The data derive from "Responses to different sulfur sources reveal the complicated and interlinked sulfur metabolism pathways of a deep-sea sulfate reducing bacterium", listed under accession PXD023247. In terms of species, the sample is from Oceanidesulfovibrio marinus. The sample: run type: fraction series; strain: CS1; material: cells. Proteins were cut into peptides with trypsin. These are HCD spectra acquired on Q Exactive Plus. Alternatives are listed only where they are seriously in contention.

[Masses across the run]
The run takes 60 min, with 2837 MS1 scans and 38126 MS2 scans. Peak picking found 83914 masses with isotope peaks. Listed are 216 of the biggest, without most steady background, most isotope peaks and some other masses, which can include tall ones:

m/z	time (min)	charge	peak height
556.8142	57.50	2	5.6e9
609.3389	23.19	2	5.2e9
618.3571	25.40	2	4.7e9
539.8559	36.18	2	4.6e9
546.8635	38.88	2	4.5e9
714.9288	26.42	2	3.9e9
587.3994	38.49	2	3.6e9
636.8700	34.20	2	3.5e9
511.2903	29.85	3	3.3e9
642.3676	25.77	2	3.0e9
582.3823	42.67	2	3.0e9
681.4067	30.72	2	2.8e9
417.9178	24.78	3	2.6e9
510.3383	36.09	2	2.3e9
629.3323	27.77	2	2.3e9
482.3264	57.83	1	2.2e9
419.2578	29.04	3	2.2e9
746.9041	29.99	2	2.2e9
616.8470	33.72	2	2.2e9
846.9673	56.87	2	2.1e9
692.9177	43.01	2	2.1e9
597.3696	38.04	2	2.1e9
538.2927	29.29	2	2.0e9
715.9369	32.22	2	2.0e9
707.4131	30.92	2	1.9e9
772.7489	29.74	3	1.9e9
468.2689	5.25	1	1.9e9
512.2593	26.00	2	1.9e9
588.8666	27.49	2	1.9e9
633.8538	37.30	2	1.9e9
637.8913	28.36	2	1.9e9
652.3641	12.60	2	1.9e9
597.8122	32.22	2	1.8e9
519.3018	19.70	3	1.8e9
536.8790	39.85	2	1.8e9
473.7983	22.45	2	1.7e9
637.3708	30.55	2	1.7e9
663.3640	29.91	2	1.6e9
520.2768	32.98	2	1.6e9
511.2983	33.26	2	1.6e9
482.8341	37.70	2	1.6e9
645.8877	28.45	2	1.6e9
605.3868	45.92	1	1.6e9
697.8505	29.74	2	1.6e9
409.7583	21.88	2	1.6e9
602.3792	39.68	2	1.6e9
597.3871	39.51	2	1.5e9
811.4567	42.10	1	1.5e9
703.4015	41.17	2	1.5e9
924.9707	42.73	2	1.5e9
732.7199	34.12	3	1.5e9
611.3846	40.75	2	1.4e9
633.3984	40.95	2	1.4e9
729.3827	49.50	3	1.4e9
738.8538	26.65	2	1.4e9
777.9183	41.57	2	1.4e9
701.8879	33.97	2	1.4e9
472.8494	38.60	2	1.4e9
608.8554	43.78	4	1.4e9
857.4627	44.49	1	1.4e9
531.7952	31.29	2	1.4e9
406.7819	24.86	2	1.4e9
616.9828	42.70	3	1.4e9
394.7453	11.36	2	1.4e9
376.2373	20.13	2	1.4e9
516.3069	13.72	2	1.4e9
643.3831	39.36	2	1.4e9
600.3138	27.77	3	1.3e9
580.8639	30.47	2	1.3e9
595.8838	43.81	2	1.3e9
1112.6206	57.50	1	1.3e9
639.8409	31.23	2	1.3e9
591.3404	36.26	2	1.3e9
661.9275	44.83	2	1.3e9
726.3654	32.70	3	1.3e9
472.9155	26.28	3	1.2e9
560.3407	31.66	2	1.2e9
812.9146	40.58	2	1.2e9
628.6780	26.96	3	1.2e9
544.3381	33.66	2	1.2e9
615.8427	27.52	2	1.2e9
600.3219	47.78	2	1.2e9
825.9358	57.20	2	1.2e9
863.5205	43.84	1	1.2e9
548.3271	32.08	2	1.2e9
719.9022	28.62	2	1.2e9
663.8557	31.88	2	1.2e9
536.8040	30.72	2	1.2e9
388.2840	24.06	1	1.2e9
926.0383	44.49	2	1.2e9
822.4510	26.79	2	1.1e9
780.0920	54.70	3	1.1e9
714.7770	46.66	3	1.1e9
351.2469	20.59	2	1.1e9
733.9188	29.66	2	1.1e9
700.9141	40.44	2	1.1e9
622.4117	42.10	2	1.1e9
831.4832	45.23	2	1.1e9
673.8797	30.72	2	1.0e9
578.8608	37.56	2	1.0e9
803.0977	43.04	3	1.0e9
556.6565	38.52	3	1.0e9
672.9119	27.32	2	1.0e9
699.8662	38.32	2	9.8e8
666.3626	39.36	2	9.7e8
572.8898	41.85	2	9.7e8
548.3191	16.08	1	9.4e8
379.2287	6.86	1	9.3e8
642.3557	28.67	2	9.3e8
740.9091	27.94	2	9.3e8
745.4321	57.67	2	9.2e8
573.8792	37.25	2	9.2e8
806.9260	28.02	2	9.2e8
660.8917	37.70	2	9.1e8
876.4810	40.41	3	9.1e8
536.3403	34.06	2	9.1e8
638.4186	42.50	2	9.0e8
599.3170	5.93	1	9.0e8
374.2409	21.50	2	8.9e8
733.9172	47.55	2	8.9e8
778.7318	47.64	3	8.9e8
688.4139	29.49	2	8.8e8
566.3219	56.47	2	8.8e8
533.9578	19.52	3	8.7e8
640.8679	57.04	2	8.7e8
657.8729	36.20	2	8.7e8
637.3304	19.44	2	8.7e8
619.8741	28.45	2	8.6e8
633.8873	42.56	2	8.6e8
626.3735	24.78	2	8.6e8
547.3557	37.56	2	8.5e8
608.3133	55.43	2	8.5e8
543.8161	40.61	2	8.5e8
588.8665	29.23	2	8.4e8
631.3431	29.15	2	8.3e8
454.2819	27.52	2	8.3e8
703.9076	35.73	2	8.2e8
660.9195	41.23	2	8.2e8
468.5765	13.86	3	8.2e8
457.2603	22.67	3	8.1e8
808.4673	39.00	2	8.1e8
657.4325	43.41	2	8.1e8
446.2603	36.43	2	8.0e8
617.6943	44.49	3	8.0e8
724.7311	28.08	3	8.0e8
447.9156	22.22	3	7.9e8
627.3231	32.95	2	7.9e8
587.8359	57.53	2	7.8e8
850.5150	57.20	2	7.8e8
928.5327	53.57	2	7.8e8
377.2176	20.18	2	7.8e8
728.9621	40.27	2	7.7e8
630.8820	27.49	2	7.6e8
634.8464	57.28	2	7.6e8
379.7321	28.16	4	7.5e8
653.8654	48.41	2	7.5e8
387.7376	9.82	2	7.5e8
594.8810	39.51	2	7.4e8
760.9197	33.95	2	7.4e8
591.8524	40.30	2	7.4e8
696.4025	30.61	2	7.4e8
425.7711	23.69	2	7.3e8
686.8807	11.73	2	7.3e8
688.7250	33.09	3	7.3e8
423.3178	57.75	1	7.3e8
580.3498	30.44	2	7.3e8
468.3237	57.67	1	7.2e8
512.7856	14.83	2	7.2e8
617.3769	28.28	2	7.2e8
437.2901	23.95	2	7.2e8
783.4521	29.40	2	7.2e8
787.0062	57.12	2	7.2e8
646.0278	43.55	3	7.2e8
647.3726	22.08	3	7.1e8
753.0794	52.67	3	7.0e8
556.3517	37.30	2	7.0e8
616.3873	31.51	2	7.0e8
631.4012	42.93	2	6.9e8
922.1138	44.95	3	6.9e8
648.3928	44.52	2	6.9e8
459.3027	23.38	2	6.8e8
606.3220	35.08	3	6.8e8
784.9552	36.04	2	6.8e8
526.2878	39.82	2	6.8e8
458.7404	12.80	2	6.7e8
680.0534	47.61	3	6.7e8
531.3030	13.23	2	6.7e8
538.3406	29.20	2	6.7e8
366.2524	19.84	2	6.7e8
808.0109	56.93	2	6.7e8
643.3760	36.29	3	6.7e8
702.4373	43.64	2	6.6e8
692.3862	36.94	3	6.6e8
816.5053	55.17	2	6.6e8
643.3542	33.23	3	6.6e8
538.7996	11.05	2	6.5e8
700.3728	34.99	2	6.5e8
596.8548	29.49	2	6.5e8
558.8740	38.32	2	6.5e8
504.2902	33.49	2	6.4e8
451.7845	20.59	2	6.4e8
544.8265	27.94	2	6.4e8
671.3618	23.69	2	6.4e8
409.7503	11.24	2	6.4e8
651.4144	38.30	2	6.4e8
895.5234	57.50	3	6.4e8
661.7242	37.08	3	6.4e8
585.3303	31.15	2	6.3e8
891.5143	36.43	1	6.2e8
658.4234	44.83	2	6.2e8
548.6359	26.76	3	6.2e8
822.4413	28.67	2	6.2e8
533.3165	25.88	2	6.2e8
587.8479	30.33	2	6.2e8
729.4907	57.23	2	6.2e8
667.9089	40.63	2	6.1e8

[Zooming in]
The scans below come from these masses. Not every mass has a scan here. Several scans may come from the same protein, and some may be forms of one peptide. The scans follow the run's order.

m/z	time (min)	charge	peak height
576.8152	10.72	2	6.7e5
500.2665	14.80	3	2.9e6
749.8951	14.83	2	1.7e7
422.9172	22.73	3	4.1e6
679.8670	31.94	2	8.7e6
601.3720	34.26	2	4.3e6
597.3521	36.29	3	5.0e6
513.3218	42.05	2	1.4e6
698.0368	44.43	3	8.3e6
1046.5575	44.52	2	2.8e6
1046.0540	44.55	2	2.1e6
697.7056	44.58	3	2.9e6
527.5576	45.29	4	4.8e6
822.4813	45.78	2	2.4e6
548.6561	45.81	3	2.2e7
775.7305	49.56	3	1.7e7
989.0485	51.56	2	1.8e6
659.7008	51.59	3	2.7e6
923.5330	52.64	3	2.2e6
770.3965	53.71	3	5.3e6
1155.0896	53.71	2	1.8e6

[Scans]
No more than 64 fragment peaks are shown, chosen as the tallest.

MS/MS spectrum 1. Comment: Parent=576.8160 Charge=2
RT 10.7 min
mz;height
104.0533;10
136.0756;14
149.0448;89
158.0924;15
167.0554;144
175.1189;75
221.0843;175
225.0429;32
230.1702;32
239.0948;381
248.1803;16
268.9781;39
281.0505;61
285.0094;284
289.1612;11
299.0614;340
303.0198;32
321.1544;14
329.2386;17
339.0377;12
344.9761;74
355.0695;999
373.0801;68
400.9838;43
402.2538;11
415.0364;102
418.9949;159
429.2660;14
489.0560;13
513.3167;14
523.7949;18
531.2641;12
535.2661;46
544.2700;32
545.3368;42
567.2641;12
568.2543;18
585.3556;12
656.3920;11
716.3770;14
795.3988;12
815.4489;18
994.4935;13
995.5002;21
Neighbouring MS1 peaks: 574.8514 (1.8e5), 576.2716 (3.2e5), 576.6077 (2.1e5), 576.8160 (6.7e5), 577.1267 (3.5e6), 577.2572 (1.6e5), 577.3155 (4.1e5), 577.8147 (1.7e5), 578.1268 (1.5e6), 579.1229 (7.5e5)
Rank 1: [TMT6plex]-QTEQVYR
P(correct): 90%
Protein: Glycosyltransferase family 4 protein (E8L03_20225, A0ABX6NLK0)
Marked peaks: y1 (175.1189), y6 (795.3988), b4 (716.3770), b5 (815.4489), y1-NH3 (158.0924), y2-NH3 (321.1544), immonium Y (136.0756), cleaved tag (230.1702)

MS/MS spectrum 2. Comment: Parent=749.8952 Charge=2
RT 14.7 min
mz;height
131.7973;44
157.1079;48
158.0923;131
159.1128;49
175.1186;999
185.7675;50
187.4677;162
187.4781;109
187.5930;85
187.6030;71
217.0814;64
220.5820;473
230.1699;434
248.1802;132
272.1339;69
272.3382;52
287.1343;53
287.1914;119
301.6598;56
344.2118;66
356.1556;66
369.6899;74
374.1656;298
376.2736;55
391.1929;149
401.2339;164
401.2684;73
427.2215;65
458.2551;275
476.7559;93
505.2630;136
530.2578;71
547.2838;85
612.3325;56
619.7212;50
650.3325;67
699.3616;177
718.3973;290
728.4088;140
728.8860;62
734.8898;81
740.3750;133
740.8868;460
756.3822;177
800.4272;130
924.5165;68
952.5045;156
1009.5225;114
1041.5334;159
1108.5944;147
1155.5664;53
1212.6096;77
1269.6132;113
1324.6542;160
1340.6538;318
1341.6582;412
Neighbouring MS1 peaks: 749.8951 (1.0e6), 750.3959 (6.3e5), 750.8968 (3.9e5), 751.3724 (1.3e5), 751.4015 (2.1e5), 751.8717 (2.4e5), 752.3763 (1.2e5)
Rank 1: [TMT6plex]-GGGGPGSGPVGVSER
P(correct): 99%
Protein: glycine dehydrogenase (aminomethyl-transferring) (E8L03_06065, A0ABX6NFY4)
Marked peaks: y1 (175.1186), y3 (391.1929), y5 (547.2838), y8 (800.4272), y11 (1041.5334), y13 (1155.5664), b1 (287.1914), b2 (344.2118), b3 (401.2339), b4 (458.2551), b6 (612.3325), b7 (699.3616), b8 (756.3822), b10 (952.5045), b11 (1009.5225), b12 (1108.5944), y1-H2O (157.1079), y1-NH3 (158.0923), y2-NH3 (287.1343), y3-NH3 (374.1656), y5-NH3 (530.2578), precursor-H2O^2 (740.8868), internal-SE (217.0814), cleaved tag (230.1699)

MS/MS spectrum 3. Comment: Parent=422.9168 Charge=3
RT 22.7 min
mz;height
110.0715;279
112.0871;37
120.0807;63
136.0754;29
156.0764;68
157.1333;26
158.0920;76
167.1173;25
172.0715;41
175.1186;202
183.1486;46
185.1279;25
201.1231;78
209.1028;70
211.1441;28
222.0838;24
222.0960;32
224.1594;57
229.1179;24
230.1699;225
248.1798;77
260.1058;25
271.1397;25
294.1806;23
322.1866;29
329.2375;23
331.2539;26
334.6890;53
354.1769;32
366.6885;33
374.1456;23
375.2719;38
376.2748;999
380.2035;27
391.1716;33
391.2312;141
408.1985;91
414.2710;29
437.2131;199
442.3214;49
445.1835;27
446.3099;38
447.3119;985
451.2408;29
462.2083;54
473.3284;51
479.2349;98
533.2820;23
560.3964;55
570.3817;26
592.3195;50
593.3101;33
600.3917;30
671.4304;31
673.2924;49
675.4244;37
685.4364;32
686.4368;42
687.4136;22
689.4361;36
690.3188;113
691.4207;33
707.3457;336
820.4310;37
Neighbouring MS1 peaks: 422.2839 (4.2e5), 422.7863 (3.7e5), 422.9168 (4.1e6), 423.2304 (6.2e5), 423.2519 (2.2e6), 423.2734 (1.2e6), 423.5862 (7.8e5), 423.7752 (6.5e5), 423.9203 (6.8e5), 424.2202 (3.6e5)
Rank 1: NGVHALDIAK[TMT6plex]
P(correct): 99%
Protein: glycine dehydrogenase (aminomethyl-transferring) (E8L03_06065, A0ABX6NFY4)
Marked peaks: y1 (376.2748), y2 (447.3119), y2^2 (224.1594), y3 (560.3964), y4 (675.4244), b2 (172.0715), b3 (271.1397), b4 (408.1985), b5 (479.2349), b6 (592.3195), b7 (707.3457), b7^2 (354.1769), b8 (820.4310), b4-NH3 (391.1716), b5-NH3 (462.2083), b7-NH3 (690.3188), a4 (380.2035), a5 (451.2408), internal-AL-CO (157.1333), internal-AL (185.1279), internal-LD-CO (201.1231), internal-HA (209.1028), internal-LD (229.1179), internal-HAL (322.1866), internal-HALD (437.2131), immonium H (110.0715), cleaved tag (230.1699)

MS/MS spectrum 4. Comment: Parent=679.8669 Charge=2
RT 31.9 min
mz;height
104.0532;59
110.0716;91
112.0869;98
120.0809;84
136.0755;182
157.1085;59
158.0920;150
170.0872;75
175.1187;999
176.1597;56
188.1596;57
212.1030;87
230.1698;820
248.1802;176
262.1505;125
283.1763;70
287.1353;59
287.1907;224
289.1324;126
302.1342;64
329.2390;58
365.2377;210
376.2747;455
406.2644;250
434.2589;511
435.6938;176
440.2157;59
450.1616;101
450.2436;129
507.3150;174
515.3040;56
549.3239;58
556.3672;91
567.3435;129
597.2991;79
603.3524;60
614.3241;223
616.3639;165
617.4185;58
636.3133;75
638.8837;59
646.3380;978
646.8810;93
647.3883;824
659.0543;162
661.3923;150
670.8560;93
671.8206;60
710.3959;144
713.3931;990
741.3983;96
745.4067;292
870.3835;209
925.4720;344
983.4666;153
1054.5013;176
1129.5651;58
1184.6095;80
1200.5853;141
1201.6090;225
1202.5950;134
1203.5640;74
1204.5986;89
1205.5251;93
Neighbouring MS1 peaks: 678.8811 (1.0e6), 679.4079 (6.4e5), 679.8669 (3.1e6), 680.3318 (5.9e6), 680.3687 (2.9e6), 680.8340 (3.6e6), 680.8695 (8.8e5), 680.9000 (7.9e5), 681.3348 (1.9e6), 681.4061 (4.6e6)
Rank 1: [TMT6plex]-GFPDVPGGVER
P(correct): 99%
Protein: Glycosyltransferase family 4 protein (E8L03_20225, A0ABX6NLK0)
Marked peaks: y1 (175.1187), y6 (614.3241), y7 (713.3931), y9 (925.4720), b1 (287.1907), b2 (434.2589), b4 (646.3380), b5 (745.4067), b10 (1184.6095), y1-H2O (157.1085), y1-NH3 (158.0920), y2-NH3 (287.1353), y6-NH3 (597.2991), a2 (406.2644), precursor-H2O^2 (670.8560), internal-PGG (212.1030), internal-PGGVE (440.2157), immonium R-NH3 (112.0869), immonium F (120.0809), cleaved tag (230.1698)

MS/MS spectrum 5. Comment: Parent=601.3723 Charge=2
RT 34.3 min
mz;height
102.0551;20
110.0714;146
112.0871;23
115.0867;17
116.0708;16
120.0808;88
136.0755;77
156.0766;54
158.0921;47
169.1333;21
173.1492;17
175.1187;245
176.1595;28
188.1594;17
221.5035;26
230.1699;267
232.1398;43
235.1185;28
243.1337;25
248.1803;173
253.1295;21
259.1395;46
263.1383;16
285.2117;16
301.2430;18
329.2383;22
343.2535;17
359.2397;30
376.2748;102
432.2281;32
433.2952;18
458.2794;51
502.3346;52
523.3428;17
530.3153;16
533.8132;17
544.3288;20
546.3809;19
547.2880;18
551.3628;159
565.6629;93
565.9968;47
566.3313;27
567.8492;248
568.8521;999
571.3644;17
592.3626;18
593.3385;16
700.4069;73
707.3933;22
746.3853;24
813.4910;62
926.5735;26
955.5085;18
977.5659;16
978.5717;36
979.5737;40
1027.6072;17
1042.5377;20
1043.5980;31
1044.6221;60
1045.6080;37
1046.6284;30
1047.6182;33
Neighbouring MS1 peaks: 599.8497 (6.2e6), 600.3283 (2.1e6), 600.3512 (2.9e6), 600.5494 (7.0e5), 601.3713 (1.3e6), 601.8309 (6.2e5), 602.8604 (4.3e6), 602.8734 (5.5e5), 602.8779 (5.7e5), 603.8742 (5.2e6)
Rank 1: [TMT6plex]-DLIEILTR
P(correct): 98%
Protein: glycine dehydrogenase (aminomethyl-transferring) (E8L03_06065, A0ABX6NFY4)
Marked peaks: y1 (175.1187), y4 (502.3346), b2 (458.2794), b3 (571.3644), b4 (700.4069), b5 (813.4910), b6 (926.5735), y1-NH3 (158.0921), y2-NH3 (259.1395), precursor-H2O^2 (592.3626), immonium E (102.0551), immonium R-NH3 (112.0871), cleaved tag (230.1699)

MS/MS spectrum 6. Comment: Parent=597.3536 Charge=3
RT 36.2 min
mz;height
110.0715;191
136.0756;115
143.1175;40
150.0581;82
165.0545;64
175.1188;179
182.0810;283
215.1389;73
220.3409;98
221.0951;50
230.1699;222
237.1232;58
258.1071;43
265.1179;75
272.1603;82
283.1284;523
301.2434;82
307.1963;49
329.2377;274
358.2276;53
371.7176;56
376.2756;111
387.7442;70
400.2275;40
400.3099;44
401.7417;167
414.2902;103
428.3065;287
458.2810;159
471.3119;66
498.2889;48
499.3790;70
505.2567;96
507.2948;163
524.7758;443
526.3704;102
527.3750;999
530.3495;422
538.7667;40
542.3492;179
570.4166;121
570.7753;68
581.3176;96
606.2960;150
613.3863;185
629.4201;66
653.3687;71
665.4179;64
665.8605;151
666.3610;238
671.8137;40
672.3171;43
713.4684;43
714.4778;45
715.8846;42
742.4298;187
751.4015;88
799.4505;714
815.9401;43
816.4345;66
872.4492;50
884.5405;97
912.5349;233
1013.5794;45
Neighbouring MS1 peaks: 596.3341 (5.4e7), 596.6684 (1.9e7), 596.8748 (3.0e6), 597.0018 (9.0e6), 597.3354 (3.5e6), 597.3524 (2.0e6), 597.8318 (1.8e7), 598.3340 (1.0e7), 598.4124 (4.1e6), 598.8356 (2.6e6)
Rank 1: [TMT6plex]-AIPPGHMDLVPGK[TMT6plex]
P(correct): 99%
Protein: Molybdopterin adenylyltransferase (E8L03_08410, A0ABX6NLZ9)
Marked peaks: y1 (376.2756), y3 (530.3495), y4 (629.4201), b2 (414.2902), b5 (665.4179), b6^2 (401.7417), b8^2 (524.7758), b9^2 (581.3176), immonium H (110.0715), cleaved tag (230.1699)

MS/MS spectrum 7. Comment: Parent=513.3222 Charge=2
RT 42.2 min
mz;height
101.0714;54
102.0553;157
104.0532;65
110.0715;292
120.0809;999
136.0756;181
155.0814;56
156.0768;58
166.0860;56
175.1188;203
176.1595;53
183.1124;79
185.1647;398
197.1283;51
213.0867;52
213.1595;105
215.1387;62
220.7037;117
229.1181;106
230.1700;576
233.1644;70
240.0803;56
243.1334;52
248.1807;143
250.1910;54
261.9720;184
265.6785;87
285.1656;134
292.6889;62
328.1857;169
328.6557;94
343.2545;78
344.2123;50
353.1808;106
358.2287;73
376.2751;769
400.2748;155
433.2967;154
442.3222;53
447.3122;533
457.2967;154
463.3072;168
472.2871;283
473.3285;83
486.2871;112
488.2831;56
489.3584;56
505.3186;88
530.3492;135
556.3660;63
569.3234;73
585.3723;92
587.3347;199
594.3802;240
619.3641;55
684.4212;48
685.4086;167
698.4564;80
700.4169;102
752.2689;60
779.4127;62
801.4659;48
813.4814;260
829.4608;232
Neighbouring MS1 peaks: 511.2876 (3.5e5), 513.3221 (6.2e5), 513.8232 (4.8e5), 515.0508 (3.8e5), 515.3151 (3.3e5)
Rank 1: LVDLLPISR
P(correct): 99%
Protein: glycine dehydrogenase (aminomethyl-transferring) (E8L03_06065, A0ABX6NFY4)
Marked peaks: y1 (175.1188), y4 (472.2871), y5 (585.3723), y6 (698.4564), y7 (813.4814), b2 (213.1595), b3 (328.1857), a2 (185.1647)

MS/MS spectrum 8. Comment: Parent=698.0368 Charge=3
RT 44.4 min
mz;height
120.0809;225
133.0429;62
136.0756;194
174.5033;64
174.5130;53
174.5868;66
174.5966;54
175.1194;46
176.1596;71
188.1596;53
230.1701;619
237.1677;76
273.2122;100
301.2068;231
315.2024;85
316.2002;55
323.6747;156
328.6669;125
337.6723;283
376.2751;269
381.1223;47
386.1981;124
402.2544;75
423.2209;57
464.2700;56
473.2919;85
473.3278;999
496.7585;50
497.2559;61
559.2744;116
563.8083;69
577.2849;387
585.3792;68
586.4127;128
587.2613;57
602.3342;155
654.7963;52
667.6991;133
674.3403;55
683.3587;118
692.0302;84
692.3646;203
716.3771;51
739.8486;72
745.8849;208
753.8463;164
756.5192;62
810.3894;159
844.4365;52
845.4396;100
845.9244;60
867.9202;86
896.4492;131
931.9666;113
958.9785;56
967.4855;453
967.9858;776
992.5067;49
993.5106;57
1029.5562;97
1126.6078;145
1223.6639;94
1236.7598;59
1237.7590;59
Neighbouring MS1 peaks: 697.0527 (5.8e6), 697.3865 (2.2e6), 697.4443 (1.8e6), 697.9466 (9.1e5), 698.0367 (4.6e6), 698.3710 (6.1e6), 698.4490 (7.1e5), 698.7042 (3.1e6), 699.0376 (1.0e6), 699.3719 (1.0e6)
Rank 1: [TMT6plex]-MDTPPPPPPVELESSLR at M+1
P(correct): 80%
Protein: Transmembrane protein (DQK91_14180, A0A6P1ZFJ0), if the peptide is right
Marked peaks: y1 (175.1194), y9 (1029.5562), y10 (1126.6078), y10^2 (563.8083), y11 (1223.6639), b3 (577.2849), b4 (674.3403), b3-H2O (559.2744), precursor-NH3^3 (692.0302), cleaved tag (230.1701), precursor-NH3^3 iso1 (692.3646)

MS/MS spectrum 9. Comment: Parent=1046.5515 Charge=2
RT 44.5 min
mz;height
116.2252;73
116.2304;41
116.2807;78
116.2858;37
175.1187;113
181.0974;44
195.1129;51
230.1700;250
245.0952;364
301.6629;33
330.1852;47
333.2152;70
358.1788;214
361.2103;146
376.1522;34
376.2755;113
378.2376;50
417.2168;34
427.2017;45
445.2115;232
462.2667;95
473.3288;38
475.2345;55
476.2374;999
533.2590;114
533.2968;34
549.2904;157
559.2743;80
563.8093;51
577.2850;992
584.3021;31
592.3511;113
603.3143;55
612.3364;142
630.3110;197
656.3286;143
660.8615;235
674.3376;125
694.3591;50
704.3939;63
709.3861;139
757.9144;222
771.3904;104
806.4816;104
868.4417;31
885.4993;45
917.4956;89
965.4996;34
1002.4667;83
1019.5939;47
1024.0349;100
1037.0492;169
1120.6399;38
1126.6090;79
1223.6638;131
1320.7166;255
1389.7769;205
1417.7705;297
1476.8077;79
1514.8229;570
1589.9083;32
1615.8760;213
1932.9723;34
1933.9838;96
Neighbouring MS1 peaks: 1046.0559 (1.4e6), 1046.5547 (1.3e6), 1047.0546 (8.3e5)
Rank 1: [TMT6plex]-MDTPPPPPPVELESSLR at M+1
P(correct): 99%
Protein: Transmembrane protein (DQK91_14180, A0A6P1ZFJ0)
Marked peaks: y1 (175.1187), y4 (462.2667), y6 (704.3939), y10 (1126.6090), y10^2 (563.8093), y11 (1223.6638), y11^2 (612.3364), y12 (1320.7166), y12^2 (660.8615), y13 (1417.7705), y13^2 (709.3861), y14 (1514.8229), y14^2 (757.9144), y15 (1615.8760), b1 (361.2103), b2 (476.2374), b3 (577.2850), b4 (674.3376), b5 (771.3904), b6 (868.4417), b7 (965.4996), b3-H2O (559.2743), b4-H2O (656.3286), a1 (333.2152), a3 (549.2904), precursor-H2O^2 (1037.0492), internal-PP (195.1129), cleaved tag (230.1700)

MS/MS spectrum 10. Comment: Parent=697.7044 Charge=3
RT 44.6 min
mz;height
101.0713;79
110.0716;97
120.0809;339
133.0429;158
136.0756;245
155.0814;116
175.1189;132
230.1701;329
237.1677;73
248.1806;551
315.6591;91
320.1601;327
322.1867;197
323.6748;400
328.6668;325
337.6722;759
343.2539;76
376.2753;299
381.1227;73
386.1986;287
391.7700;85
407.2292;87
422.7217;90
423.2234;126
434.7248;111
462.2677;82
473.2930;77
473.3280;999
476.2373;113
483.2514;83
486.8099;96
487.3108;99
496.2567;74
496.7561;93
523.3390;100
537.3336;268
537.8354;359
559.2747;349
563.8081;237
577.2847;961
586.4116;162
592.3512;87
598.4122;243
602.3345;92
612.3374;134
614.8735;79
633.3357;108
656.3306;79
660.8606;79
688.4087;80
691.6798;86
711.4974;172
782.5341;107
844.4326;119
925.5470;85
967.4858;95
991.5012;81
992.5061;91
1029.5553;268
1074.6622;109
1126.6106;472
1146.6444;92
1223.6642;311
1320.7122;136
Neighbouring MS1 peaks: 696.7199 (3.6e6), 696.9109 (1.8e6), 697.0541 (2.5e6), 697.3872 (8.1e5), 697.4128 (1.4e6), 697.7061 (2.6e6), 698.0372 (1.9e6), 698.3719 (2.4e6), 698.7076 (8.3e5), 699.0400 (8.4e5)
Rank 1: [TMT6plex]-MDTPPPPPPVELESSLR
P(correct): 99%
Protein: Transmembrane protein (DQK91_14180, A0A6P1ZFJ0)
Marked peaks: y1 (175.1189), y4 (462.2677), y9 (1029.5553), y10 (1126.6106), y10^2 (563.8081), y11 (1223.6642), y11^2 (612.3374), y12 (1320.7122), y12^2 (660.8606), b2 (476.2373), b3 (577.2847), b3-H2O (559.2747), b4-H2O (656.3306), internal-PPVE (423.2234), cleaved tag (230.1701)

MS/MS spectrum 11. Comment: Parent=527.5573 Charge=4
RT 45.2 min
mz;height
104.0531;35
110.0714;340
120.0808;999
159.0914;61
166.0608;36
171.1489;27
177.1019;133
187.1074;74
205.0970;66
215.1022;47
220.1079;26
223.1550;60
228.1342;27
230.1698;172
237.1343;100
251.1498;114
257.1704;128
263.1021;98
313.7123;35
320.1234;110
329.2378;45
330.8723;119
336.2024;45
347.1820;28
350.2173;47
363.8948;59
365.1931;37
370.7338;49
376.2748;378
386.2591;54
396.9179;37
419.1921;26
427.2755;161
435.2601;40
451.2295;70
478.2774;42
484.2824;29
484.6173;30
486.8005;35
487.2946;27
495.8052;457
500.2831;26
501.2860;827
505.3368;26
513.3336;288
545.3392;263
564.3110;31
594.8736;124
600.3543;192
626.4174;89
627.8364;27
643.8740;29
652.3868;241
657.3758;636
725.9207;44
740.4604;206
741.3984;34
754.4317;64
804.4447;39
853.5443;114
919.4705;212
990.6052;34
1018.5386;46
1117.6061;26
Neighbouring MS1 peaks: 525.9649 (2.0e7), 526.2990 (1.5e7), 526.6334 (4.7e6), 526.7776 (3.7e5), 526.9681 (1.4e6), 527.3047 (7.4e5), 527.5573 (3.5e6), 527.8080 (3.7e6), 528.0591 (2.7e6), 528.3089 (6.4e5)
Rank 1: [TMT6plex]-VGDVGFDVVHLNLHK[TMT6plex]
P(correct): 99%
Protein: glycine dehydrogenase (aminomethyl-transferring) (E8L03_06065, A0ABX6NFY4)
Marked peaks: y1 (376.2748), y2 (513.3336), y2^2 (257.1704), y3 (626.4174), y3^2 (313.7123), y4 (740.4604), y4^2 (370.7338), y5 (853.5443), y5^2 (427.2755), y6 (990.6052), y6^2 (495.8052), y6^3 (330.8723), y7^2 (545.3392), y7^3 (363.8948), y8^2 (594.8736), y8^3 (396.9179), y9^2 (652.3868), y9^3 (435.2601), y10^2 (725.9207), y10^3 (484.2824), y11^2 (754.4317), b1 (329.2378), b2 (386.2591), b3 (501.2860), b4 (600.3543), b5 (657.3758), b6 (804.4447), b7 (919.4705), b8 (1018.5386), b9 (1117.6061), b10^2 (627.8364), b12^2 (741.3984), y6-NH3^2 (487.2946), y9-NH3^2 (643.8740), internal-GF-CO (177.1019), internal-DV-CO (187.1074), internal-GF (205.0970), internal-DV (215.1022), internal-HL-CO (223.1550), internal-LN (228.1342), internal-VH (237.1343), internal-HL (251.1498), internal-FD (263.1021), internal-GFD (320.1234), internal-VVH (336.2024), internal-VHL (350.2173), internal-HLN (365.1931), internal-DVGF (419.1921), internal-DVVH (451.2295), internal-HLNL (478.2774), immonium H (110.0714), immonium F (120.0808), cleaved tag (230.1698), y10^3 iso1 (484.6173)

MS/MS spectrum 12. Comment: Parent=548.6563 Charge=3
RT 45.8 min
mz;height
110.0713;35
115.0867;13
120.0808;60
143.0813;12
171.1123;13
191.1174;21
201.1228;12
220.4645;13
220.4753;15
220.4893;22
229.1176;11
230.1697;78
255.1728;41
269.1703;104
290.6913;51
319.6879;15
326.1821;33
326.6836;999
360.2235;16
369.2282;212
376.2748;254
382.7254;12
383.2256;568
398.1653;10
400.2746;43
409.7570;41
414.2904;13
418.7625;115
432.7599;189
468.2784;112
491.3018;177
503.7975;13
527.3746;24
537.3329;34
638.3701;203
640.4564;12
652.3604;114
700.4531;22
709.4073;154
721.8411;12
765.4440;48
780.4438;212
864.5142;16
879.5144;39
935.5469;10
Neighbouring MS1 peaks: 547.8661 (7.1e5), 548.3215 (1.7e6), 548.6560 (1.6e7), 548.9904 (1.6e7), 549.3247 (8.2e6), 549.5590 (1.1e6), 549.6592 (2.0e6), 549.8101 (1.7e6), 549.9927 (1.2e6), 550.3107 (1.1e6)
Rank 1: [TMT6plex]-GLHDLVAAFDK[TMT6plex]
P(correct): 99%
Protein: Glycosyltransferase family 4 protein (E8L03_20225, A0ABX6NLK0)
Marked peaks: y1 (376.2748), y2 (491.3018), y3 (638.3701), y3^2 (319.6879), y4 (709.4073), y5 (780.4438), y6 (879.5144), b2 (400.2746), b3 (537.3329), b3^2 (269.1703), b4 (652.3604), b4^2 (326.6836), b5 (765.4440), b5^2 (383.2256), b6 (864.5142), b6^2 (432.7599), b7 (935.5469), b7^2 (468.2784), b8^2 (503.7975), internal-AA-CO (115.0867), internal-AA (143.0813), internal-VA (171.1123), internal-DL-CO (201.1228), internal-DL (229.1176), immonium H (110.0713), immonium F (120.0808), cleaved tag (230.1697)

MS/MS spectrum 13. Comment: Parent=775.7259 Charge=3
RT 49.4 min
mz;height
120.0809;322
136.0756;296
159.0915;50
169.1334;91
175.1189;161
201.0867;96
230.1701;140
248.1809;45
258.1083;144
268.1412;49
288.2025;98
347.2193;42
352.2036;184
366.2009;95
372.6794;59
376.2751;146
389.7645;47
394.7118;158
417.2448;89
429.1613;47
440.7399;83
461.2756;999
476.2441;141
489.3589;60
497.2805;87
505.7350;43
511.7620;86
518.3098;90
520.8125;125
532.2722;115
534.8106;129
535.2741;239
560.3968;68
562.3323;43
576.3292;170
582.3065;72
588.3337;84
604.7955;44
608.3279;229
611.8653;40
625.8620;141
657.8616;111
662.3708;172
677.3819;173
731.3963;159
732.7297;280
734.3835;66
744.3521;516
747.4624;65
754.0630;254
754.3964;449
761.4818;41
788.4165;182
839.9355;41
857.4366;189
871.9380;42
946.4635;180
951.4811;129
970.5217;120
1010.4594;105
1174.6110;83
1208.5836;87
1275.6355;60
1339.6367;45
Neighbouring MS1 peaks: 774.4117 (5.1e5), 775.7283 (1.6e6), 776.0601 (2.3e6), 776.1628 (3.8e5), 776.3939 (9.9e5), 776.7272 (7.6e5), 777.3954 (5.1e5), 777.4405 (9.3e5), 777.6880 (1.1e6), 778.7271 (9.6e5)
Rank 1: [TMT6plex]-SAM[Oxidation]PVGYAEGFLLPDDEIR
P(correct): 99%
Protein: Molybdopterin adenylyltransferase (E8L03_08410, A0ABX6NLZ9)
Marked peaks: y1 (175.1189), y2 (288.2025), y3 (417.2448), y4 (532.2722), y6 (744.3521), y6^2 (372.6794), y7 (857.4366), y8 (970.5217), y10 (1174.6110), b3 (535.2741), b5 (731.3963), b6 (788.4165), b7 (951.4811), b10 (1208.5836), precursor-CH4SO^3 (754.3964), internal-AEG (258.1083), immonium F (120.0809), immonium Y (136.0756), cleaved tag (230.1701)

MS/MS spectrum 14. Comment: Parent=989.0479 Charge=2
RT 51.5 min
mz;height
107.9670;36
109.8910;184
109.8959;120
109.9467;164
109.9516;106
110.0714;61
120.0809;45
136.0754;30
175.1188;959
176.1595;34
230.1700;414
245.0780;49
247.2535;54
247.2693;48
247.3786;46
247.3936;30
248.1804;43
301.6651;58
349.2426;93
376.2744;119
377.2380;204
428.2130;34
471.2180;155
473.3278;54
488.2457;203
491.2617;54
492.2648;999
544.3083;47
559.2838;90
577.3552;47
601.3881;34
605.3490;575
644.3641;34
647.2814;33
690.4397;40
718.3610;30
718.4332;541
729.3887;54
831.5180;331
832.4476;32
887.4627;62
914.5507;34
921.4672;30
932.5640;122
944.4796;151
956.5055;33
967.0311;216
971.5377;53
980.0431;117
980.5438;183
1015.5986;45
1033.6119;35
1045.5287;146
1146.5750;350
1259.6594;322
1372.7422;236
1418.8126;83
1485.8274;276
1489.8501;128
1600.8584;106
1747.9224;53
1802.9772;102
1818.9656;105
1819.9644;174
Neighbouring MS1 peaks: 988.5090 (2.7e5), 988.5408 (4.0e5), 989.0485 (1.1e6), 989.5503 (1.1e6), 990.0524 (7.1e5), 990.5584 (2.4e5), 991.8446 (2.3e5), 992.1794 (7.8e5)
Rank 1: [TMT6plex]-FDIIITTGGTGLAPTDR
P(correct): 99%
Protein: Molybdopterin adenylyltransferase (E8L03_08410, A0ABX6NLZ9)
Marked peaks: y1 (175.1188), y4 (488.2457), y5 (559.2838), y7 (729.3887), y9 (887.4627), y10 (944.4796), y11 (1045.5287), y12 (1146.5750), y13 (1259.6594), y14 (1372.7422), y15 (1485.8274), y16 (1600.8584), b1 (377.2380), b2 (492.2648), b3 (605.3490), b4 (718.4332), b5 (831.5180), b6 (932.5640), b7 (1033.6119), b12 (1418.8126), b13 (1489.8501), b16 (1802.9772), y4-NH3 (471.2180), b6-H2O (914.5507), b7-H2O (1015.5986), a1 (349.2426), a3 (577.3552), a4 (690.4397), precursor-H2O^2 (980.0431), immonium F (120.0809), cleaved tag (230.1700), precursor-H2O^2 iso1 (980.5438)

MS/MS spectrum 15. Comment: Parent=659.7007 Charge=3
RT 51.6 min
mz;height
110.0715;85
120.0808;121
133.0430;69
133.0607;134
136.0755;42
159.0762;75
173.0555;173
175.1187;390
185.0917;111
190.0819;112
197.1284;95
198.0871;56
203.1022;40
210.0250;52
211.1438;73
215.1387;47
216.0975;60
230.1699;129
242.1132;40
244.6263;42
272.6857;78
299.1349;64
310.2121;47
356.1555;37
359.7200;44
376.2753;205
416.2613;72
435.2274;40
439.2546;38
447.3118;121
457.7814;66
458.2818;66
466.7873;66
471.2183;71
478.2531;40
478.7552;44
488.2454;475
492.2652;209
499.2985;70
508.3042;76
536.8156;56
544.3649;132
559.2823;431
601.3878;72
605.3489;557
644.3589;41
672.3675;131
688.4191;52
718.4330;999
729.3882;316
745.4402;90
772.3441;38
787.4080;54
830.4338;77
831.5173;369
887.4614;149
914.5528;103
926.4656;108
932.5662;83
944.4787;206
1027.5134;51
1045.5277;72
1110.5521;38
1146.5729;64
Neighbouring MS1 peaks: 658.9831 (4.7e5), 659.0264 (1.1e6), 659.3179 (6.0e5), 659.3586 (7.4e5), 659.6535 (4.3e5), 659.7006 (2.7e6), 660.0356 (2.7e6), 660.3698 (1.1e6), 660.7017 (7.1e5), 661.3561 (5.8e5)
Same neutral mass as scan 14, in a different charge state and at about the same time. Recurring here: scan 14's y1, y4, y5, y7, y9, y10, y11 and y12.
Rank 1: [TMT6plex]-FDIIITTGGTGLAPTDR
P(correct): 99%
Protein: Molybdopterin adenylyltransferase (E8L03_08410, A0ABX6NLZ9)
Marked peaks: y1 (175.1187), y4 (488.2454), y4^2 (244.6263), y5 (559.2823), y6 (672.3675), y7 (729.3882), y8 (830.4338), y9 (887.4614), y10 (944.4787), y11 (1045.5277), y12 (1146.5729), b2 (492.2652), b3 (605.3489), b4 (718.4330), b5 (831.5173), b6 (932.5662), y4-NH3 (471.2183), y9-H2O^2 (435.2274), y10-H2O (926.4656), y11-H2O (1027.5134), b6-H2O (914.5528), internal-TG (159.0762), internal-TT-H2O (185.0917), internal-IT-H2O (197.1284), internal-TGG-H2O (198.0871), internal-TT (203.1022), internal-IT (215.1387), internal-TGG (216.0975), immonium F (120.0808), cleaved tag (230.1699)

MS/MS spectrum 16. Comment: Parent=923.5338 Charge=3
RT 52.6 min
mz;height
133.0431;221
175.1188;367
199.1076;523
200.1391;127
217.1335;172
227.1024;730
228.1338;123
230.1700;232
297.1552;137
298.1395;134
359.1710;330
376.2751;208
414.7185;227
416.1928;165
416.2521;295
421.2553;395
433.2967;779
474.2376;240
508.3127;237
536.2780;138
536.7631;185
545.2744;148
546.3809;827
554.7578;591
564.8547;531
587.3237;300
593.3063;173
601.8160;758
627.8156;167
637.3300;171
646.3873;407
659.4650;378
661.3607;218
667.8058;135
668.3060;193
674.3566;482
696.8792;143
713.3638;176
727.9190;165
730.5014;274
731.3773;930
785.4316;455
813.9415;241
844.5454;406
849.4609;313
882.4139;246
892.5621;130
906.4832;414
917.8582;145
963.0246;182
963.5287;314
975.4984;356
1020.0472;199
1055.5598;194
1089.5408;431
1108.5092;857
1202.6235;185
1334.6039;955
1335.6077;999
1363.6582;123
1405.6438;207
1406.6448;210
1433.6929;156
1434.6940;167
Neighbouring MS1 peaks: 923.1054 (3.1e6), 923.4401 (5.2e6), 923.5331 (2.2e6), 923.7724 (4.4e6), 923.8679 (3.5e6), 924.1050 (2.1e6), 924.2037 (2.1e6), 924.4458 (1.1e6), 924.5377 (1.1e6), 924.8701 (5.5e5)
Rank 1: [TMT6plex]-EK[TMT6plex]DALLYYDGANLNAILGK[TMT6plex]
P(correct): 98%
Protein: glycine dehydrogenase (aminomethyl-transferring) (E8L03_06065, A0ABX6NFY4)
Marked peaks: y1 (376.2751), y2 (433.2967), y3 (546.3809), y4 (659.4650), y5 (730.5014), y6 (844.5454), b3^2 (416.2521), b5^2 (508.3127), b6^2 (564.8547), b7^2 (646.3873), b8^2 (727.9190), b9^2 (785.4316), b10^2 (813.9415), b11^2 (849.4609), b12^2 (906.4832), b13^2 (963.0246), b14^2 (1020.0472), b15^2 (1055.5598), precursor-NH3^3 (917.8582), cleaved tag (230.1700), b13^2 iso1 (963.5287)
Probably co-isolated: [TMT6plex]-EDLSGPFNLC[Carbamidomethyl]APEPENMTDFVR (3+, m/z 923.11): y1 (175.1188), y3 (421.2553), b2 (474.2376), b3 (587.3237), y5 (637.3300), b4 (674.3566), b5 (731.3773), y7 (882.4139), b7 (975.4984), b8 (1089.5408), y9 (1108.5092), b9 (1202.6235), y11 (1334.6039), y12 (1405.6438), b11 (1433.6929)

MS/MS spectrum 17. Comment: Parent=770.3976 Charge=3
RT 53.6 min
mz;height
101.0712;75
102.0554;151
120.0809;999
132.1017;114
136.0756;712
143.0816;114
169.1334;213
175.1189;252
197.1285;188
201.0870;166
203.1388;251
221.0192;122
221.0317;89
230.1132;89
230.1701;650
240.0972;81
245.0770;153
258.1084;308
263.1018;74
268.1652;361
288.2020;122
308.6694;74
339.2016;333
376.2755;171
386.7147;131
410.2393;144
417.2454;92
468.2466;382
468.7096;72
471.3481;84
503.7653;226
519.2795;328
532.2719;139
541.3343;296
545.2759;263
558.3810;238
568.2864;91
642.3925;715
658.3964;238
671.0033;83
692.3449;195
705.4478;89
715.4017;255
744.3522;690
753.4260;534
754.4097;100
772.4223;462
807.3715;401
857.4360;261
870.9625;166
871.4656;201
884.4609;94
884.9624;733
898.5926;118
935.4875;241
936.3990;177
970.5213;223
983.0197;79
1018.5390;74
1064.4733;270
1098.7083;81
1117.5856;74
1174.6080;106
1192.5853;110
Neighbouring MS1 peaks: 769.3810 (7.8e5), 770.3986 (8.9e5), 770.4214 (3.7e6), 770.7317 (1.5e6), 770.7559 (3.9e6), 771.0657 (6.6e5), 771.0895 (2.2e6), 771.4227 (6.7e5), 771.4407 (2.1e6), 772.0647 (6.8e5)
Compared with scan 13, the neutral mass is about 15.98 Da lighter. Shared peaks include scan 13's y1, y2, y3, y4, y6, y7, y8 and y10. Moved by the same mass: that scan's b3 to 519.2795, b5 to 715.4017, b6 to 772.4223, b7 to 935.4875, b10 to 1192.5853.
Rank 1: [TMT6plex]-SAMPVGYAEGFLLPDDEIR
P(correct): 99%
Protein: Molybdopterin adenylyltransferase (E8L03_08410, A0ABX6NLZ9)
Marked peaks: y1 (175.1189), y2 (288.2020), y3 (417.2454), y4 (532.2719), y6 (744.3522), y7 (857.4360), y8 (970.5213), y9 (1117.5856), y10 (1174.6080), b3 (519.2795), b5 (715.4017), b6 (772.4223), b7 (935.4875), b10 (1192.5853), b6-H2O (754.4097), internal-AEG-H2O (240.0972), internal-AEG (258.1084), immonium E (102.0554), immonium F (120.0809), immonium Y (136.0756), cleaved tag (230.1701)

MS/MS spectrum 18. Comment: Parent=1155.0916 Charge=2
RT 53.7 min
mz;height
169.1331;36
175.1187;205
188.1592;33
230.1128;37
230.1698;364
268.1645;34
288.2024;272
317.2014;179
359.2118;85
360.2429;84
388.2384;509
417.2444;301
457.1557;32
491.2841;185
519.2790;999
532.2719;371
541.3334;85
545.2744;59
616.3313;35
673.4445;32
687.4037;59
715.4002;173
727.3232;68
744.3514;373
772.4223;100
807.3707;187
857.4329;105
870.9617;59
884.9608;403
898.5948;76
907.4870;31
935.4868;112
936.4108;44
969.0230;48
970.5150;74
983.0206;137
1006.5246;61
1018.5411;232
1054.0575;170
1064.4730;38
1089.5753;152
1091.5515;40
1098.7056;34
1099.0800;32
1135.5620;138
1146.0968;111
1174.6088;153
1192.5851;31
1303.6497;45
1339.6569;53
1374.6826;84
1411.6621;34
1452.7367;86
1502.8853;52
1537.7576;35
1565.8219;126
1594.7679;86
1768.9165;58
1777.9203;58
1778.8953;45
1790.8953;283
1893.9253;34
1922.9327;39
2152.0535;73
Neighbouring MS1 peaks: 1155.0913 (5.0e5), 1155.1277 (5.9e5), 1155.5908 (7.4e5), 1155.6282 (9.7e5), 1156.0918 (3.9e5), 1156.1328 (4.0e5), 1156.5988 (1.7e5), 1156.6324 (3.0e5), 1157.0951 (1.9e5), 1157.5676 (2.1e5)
The same neutral mass as scan 17, at another charge and at about the same time. The peaks in common include scan 17's y1, y2, y3, y4, y6, y7, y8 and y10.
Rank 1: [TMT6plex]-SAMPVGYAEGFLLPDDEIR
P(correct): 99%
Protein: Molybdopterin adenylyltransferase (E8L03_08410, A0ABX6NLZ9)
Marked peaks: y1 (175.1187), y2 (288.2024), y3 (417.2444), y4 (532.2719), y6 (744.3514), y7 (857.4329), y8 (970.5150), y10 (1174.6088), y11 (1303.6497), y12 (1374.6826), y13 (1537.7576), y14 (1594.7679), y16 (1790.8953), b1 (317.2014), b2 (388.2384), b3 (519.2790), b4 (616.3313), b5 (715.4002), b6 (772.4223), b7 (935.4868), b8 (1006.5246), b9 (1135.5620), b10 (1192.5851), b11 (1339.6569), b12 (1452.7367), b13 (1565.8219), y6-NH3 (727.3232), a2 (360.2429), a3 (491.2841), a5 (687.4037), a7 (907.4870), internal-PDDE (457.1557), cleaved tag (230.1698)

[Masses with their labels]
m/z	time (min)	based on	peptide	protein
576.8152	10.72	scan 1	[TMT6plex]-QTEQVYR	Glycosyltransferase family 4 protein (A0ABX6NLK0)
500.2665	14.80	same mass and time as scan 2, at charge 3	[TMT6plex]-GGGGPGSGPVGVSER	glycine dehydrogenase (aminomethyl-transferring) (A0ABX6NFY4)
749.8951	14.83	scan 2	[TMT6plex]-GGGGPGSGPVGVSER	glycine dehydrogenase (aminomethyl-transferring) (A0ABX6NFY4)
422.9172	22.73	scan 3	NGVHALDIAK[TMT6plex]	glycine dehydrogenase (aminomethyl-transferring) (A0ABX6NFY4)
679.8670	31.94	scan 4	[TMT6plex]-GFPDVPGGVER	Glycosyltransferase family 4 protein (A0ABX6NLK0)
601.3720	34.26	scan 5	[TMT6plex]-DLIEILTR	glycine dehydrogenase (aminomethyl-transferring) (A0ABX6NFY4)
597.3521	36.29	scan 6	[TMT6plex]-AIPPGHMDLVPGK[TMT6plex]	Molybdopterin adenylyltransferase (A0ABX6NLZ9)
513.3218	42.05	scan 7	LVDLLPISR	glycine dehydrogenase (aminomethyl-transferring) (A0ABX6NFY4)
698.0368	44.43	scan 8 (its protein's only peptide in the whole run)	[TMT6plex]-MDTPPPPPPVELESSLR at M+1 (uncertain)	Transmembrane protein (A0A6P1ZFJ0), if the peptide is right (rests on one peptide)
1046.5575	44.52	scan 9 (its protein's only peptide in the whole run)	[TMT6plex]-MDTPPPPPPVELESSLR at M+1	Transmembrane protein (A0A6P1ZFJ0) (rests on one peptide)
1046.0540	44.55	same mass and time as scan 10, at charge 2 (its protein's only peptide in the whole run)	[TMT6plex]-MDTPPPPPPVELESSLR	Transmembrane protein (A0A6P1ZFJ0) (rests on one peptide)
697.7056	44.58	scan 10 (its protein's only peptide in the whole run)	[TMT6plex]-MDTPPPPPPVELESSLR	Transmembrane protein (A0A6P1ZFJ0) (rests on one peptide)
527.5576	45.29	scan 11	[TMT6plex]-VGDVGFDVVHLNLHK[TMT6plex]	glycine dehydrogenase (aminomethyl-transferring) (A0ABX6NFY4)
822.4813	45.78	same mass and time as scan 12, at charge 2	[TMT6plex]-GLHDLVAAFDK[TMT6plex]	Glycosyltransferase family 4 protein (A0ABX6NLK0)
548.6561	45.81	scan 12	[TMT6plex]-GLHDLVAAFDK[TMT6plex]	Glycosyltransferase family 4 protein (A0ABX6NLK0)
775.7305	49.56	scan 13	[TMT6plex]-SAM[Oxidation]PVGYAEGFLLPDDEIR	Molybdopterin adenylyltransferase (A0ABX6NLZ9)
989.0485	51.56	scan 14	[TMT6plex]-FDIIITTGGTGLAPTDR	Molybdopterin adenylyltransferase (A0ABX6NLZ9)
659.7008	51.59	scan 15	[TMT6plex]-FDIIITTGGTGLAPTDR	Molybdopterin adenylyltransferase (A0ABX6NLZ9)
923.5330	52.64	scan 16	[TMT6plex]-EK[TMT6plex]DALLYYDGANLNAILGK[TMT6plex]	glycine dehydrogenase (aminomethyl-transferring) (A0ABX6NFY4)
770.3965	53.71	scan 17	[TMT6plex]-SAMPVGYAEGFLLPDDEIR	Molybdopterin adenylyltransferase (A0ABX6NLZ9)
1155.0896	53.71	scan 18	[TMT6plex]-SAMPVGYAEGFLLPDDEIR	Molybdopterin adenylyltransferase (A0ABX6NLZ9)

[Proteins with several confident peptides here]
- Scans 1, 4 and 12: 3 peptides of Glycosyltransferase family 4 protein (E8L03_20225, A0ABX6NLK0). These scans cover residues 10-20, 207-217 and 354-360 of its 365 residues.
- Scans 2, 3, 5, 7, 11 and 16: 6 peptides of glycine dehydrogenase (aminomethyl-transferring) (E8L03_06065, A0ABX6NFY4). These scans cover residues 233-251, 254-268, 275-298, 388-397 and 438-445 of its 484 residues.
- Scans 6, 13, 14, 15, 17 and 18: 3 peptides of Molybdopterin adenylyltransferase (E8L03_08410, A0ABX6NLZ9). These scans cover residues 57-69, 102-120 and 134-150 of its 234 residues.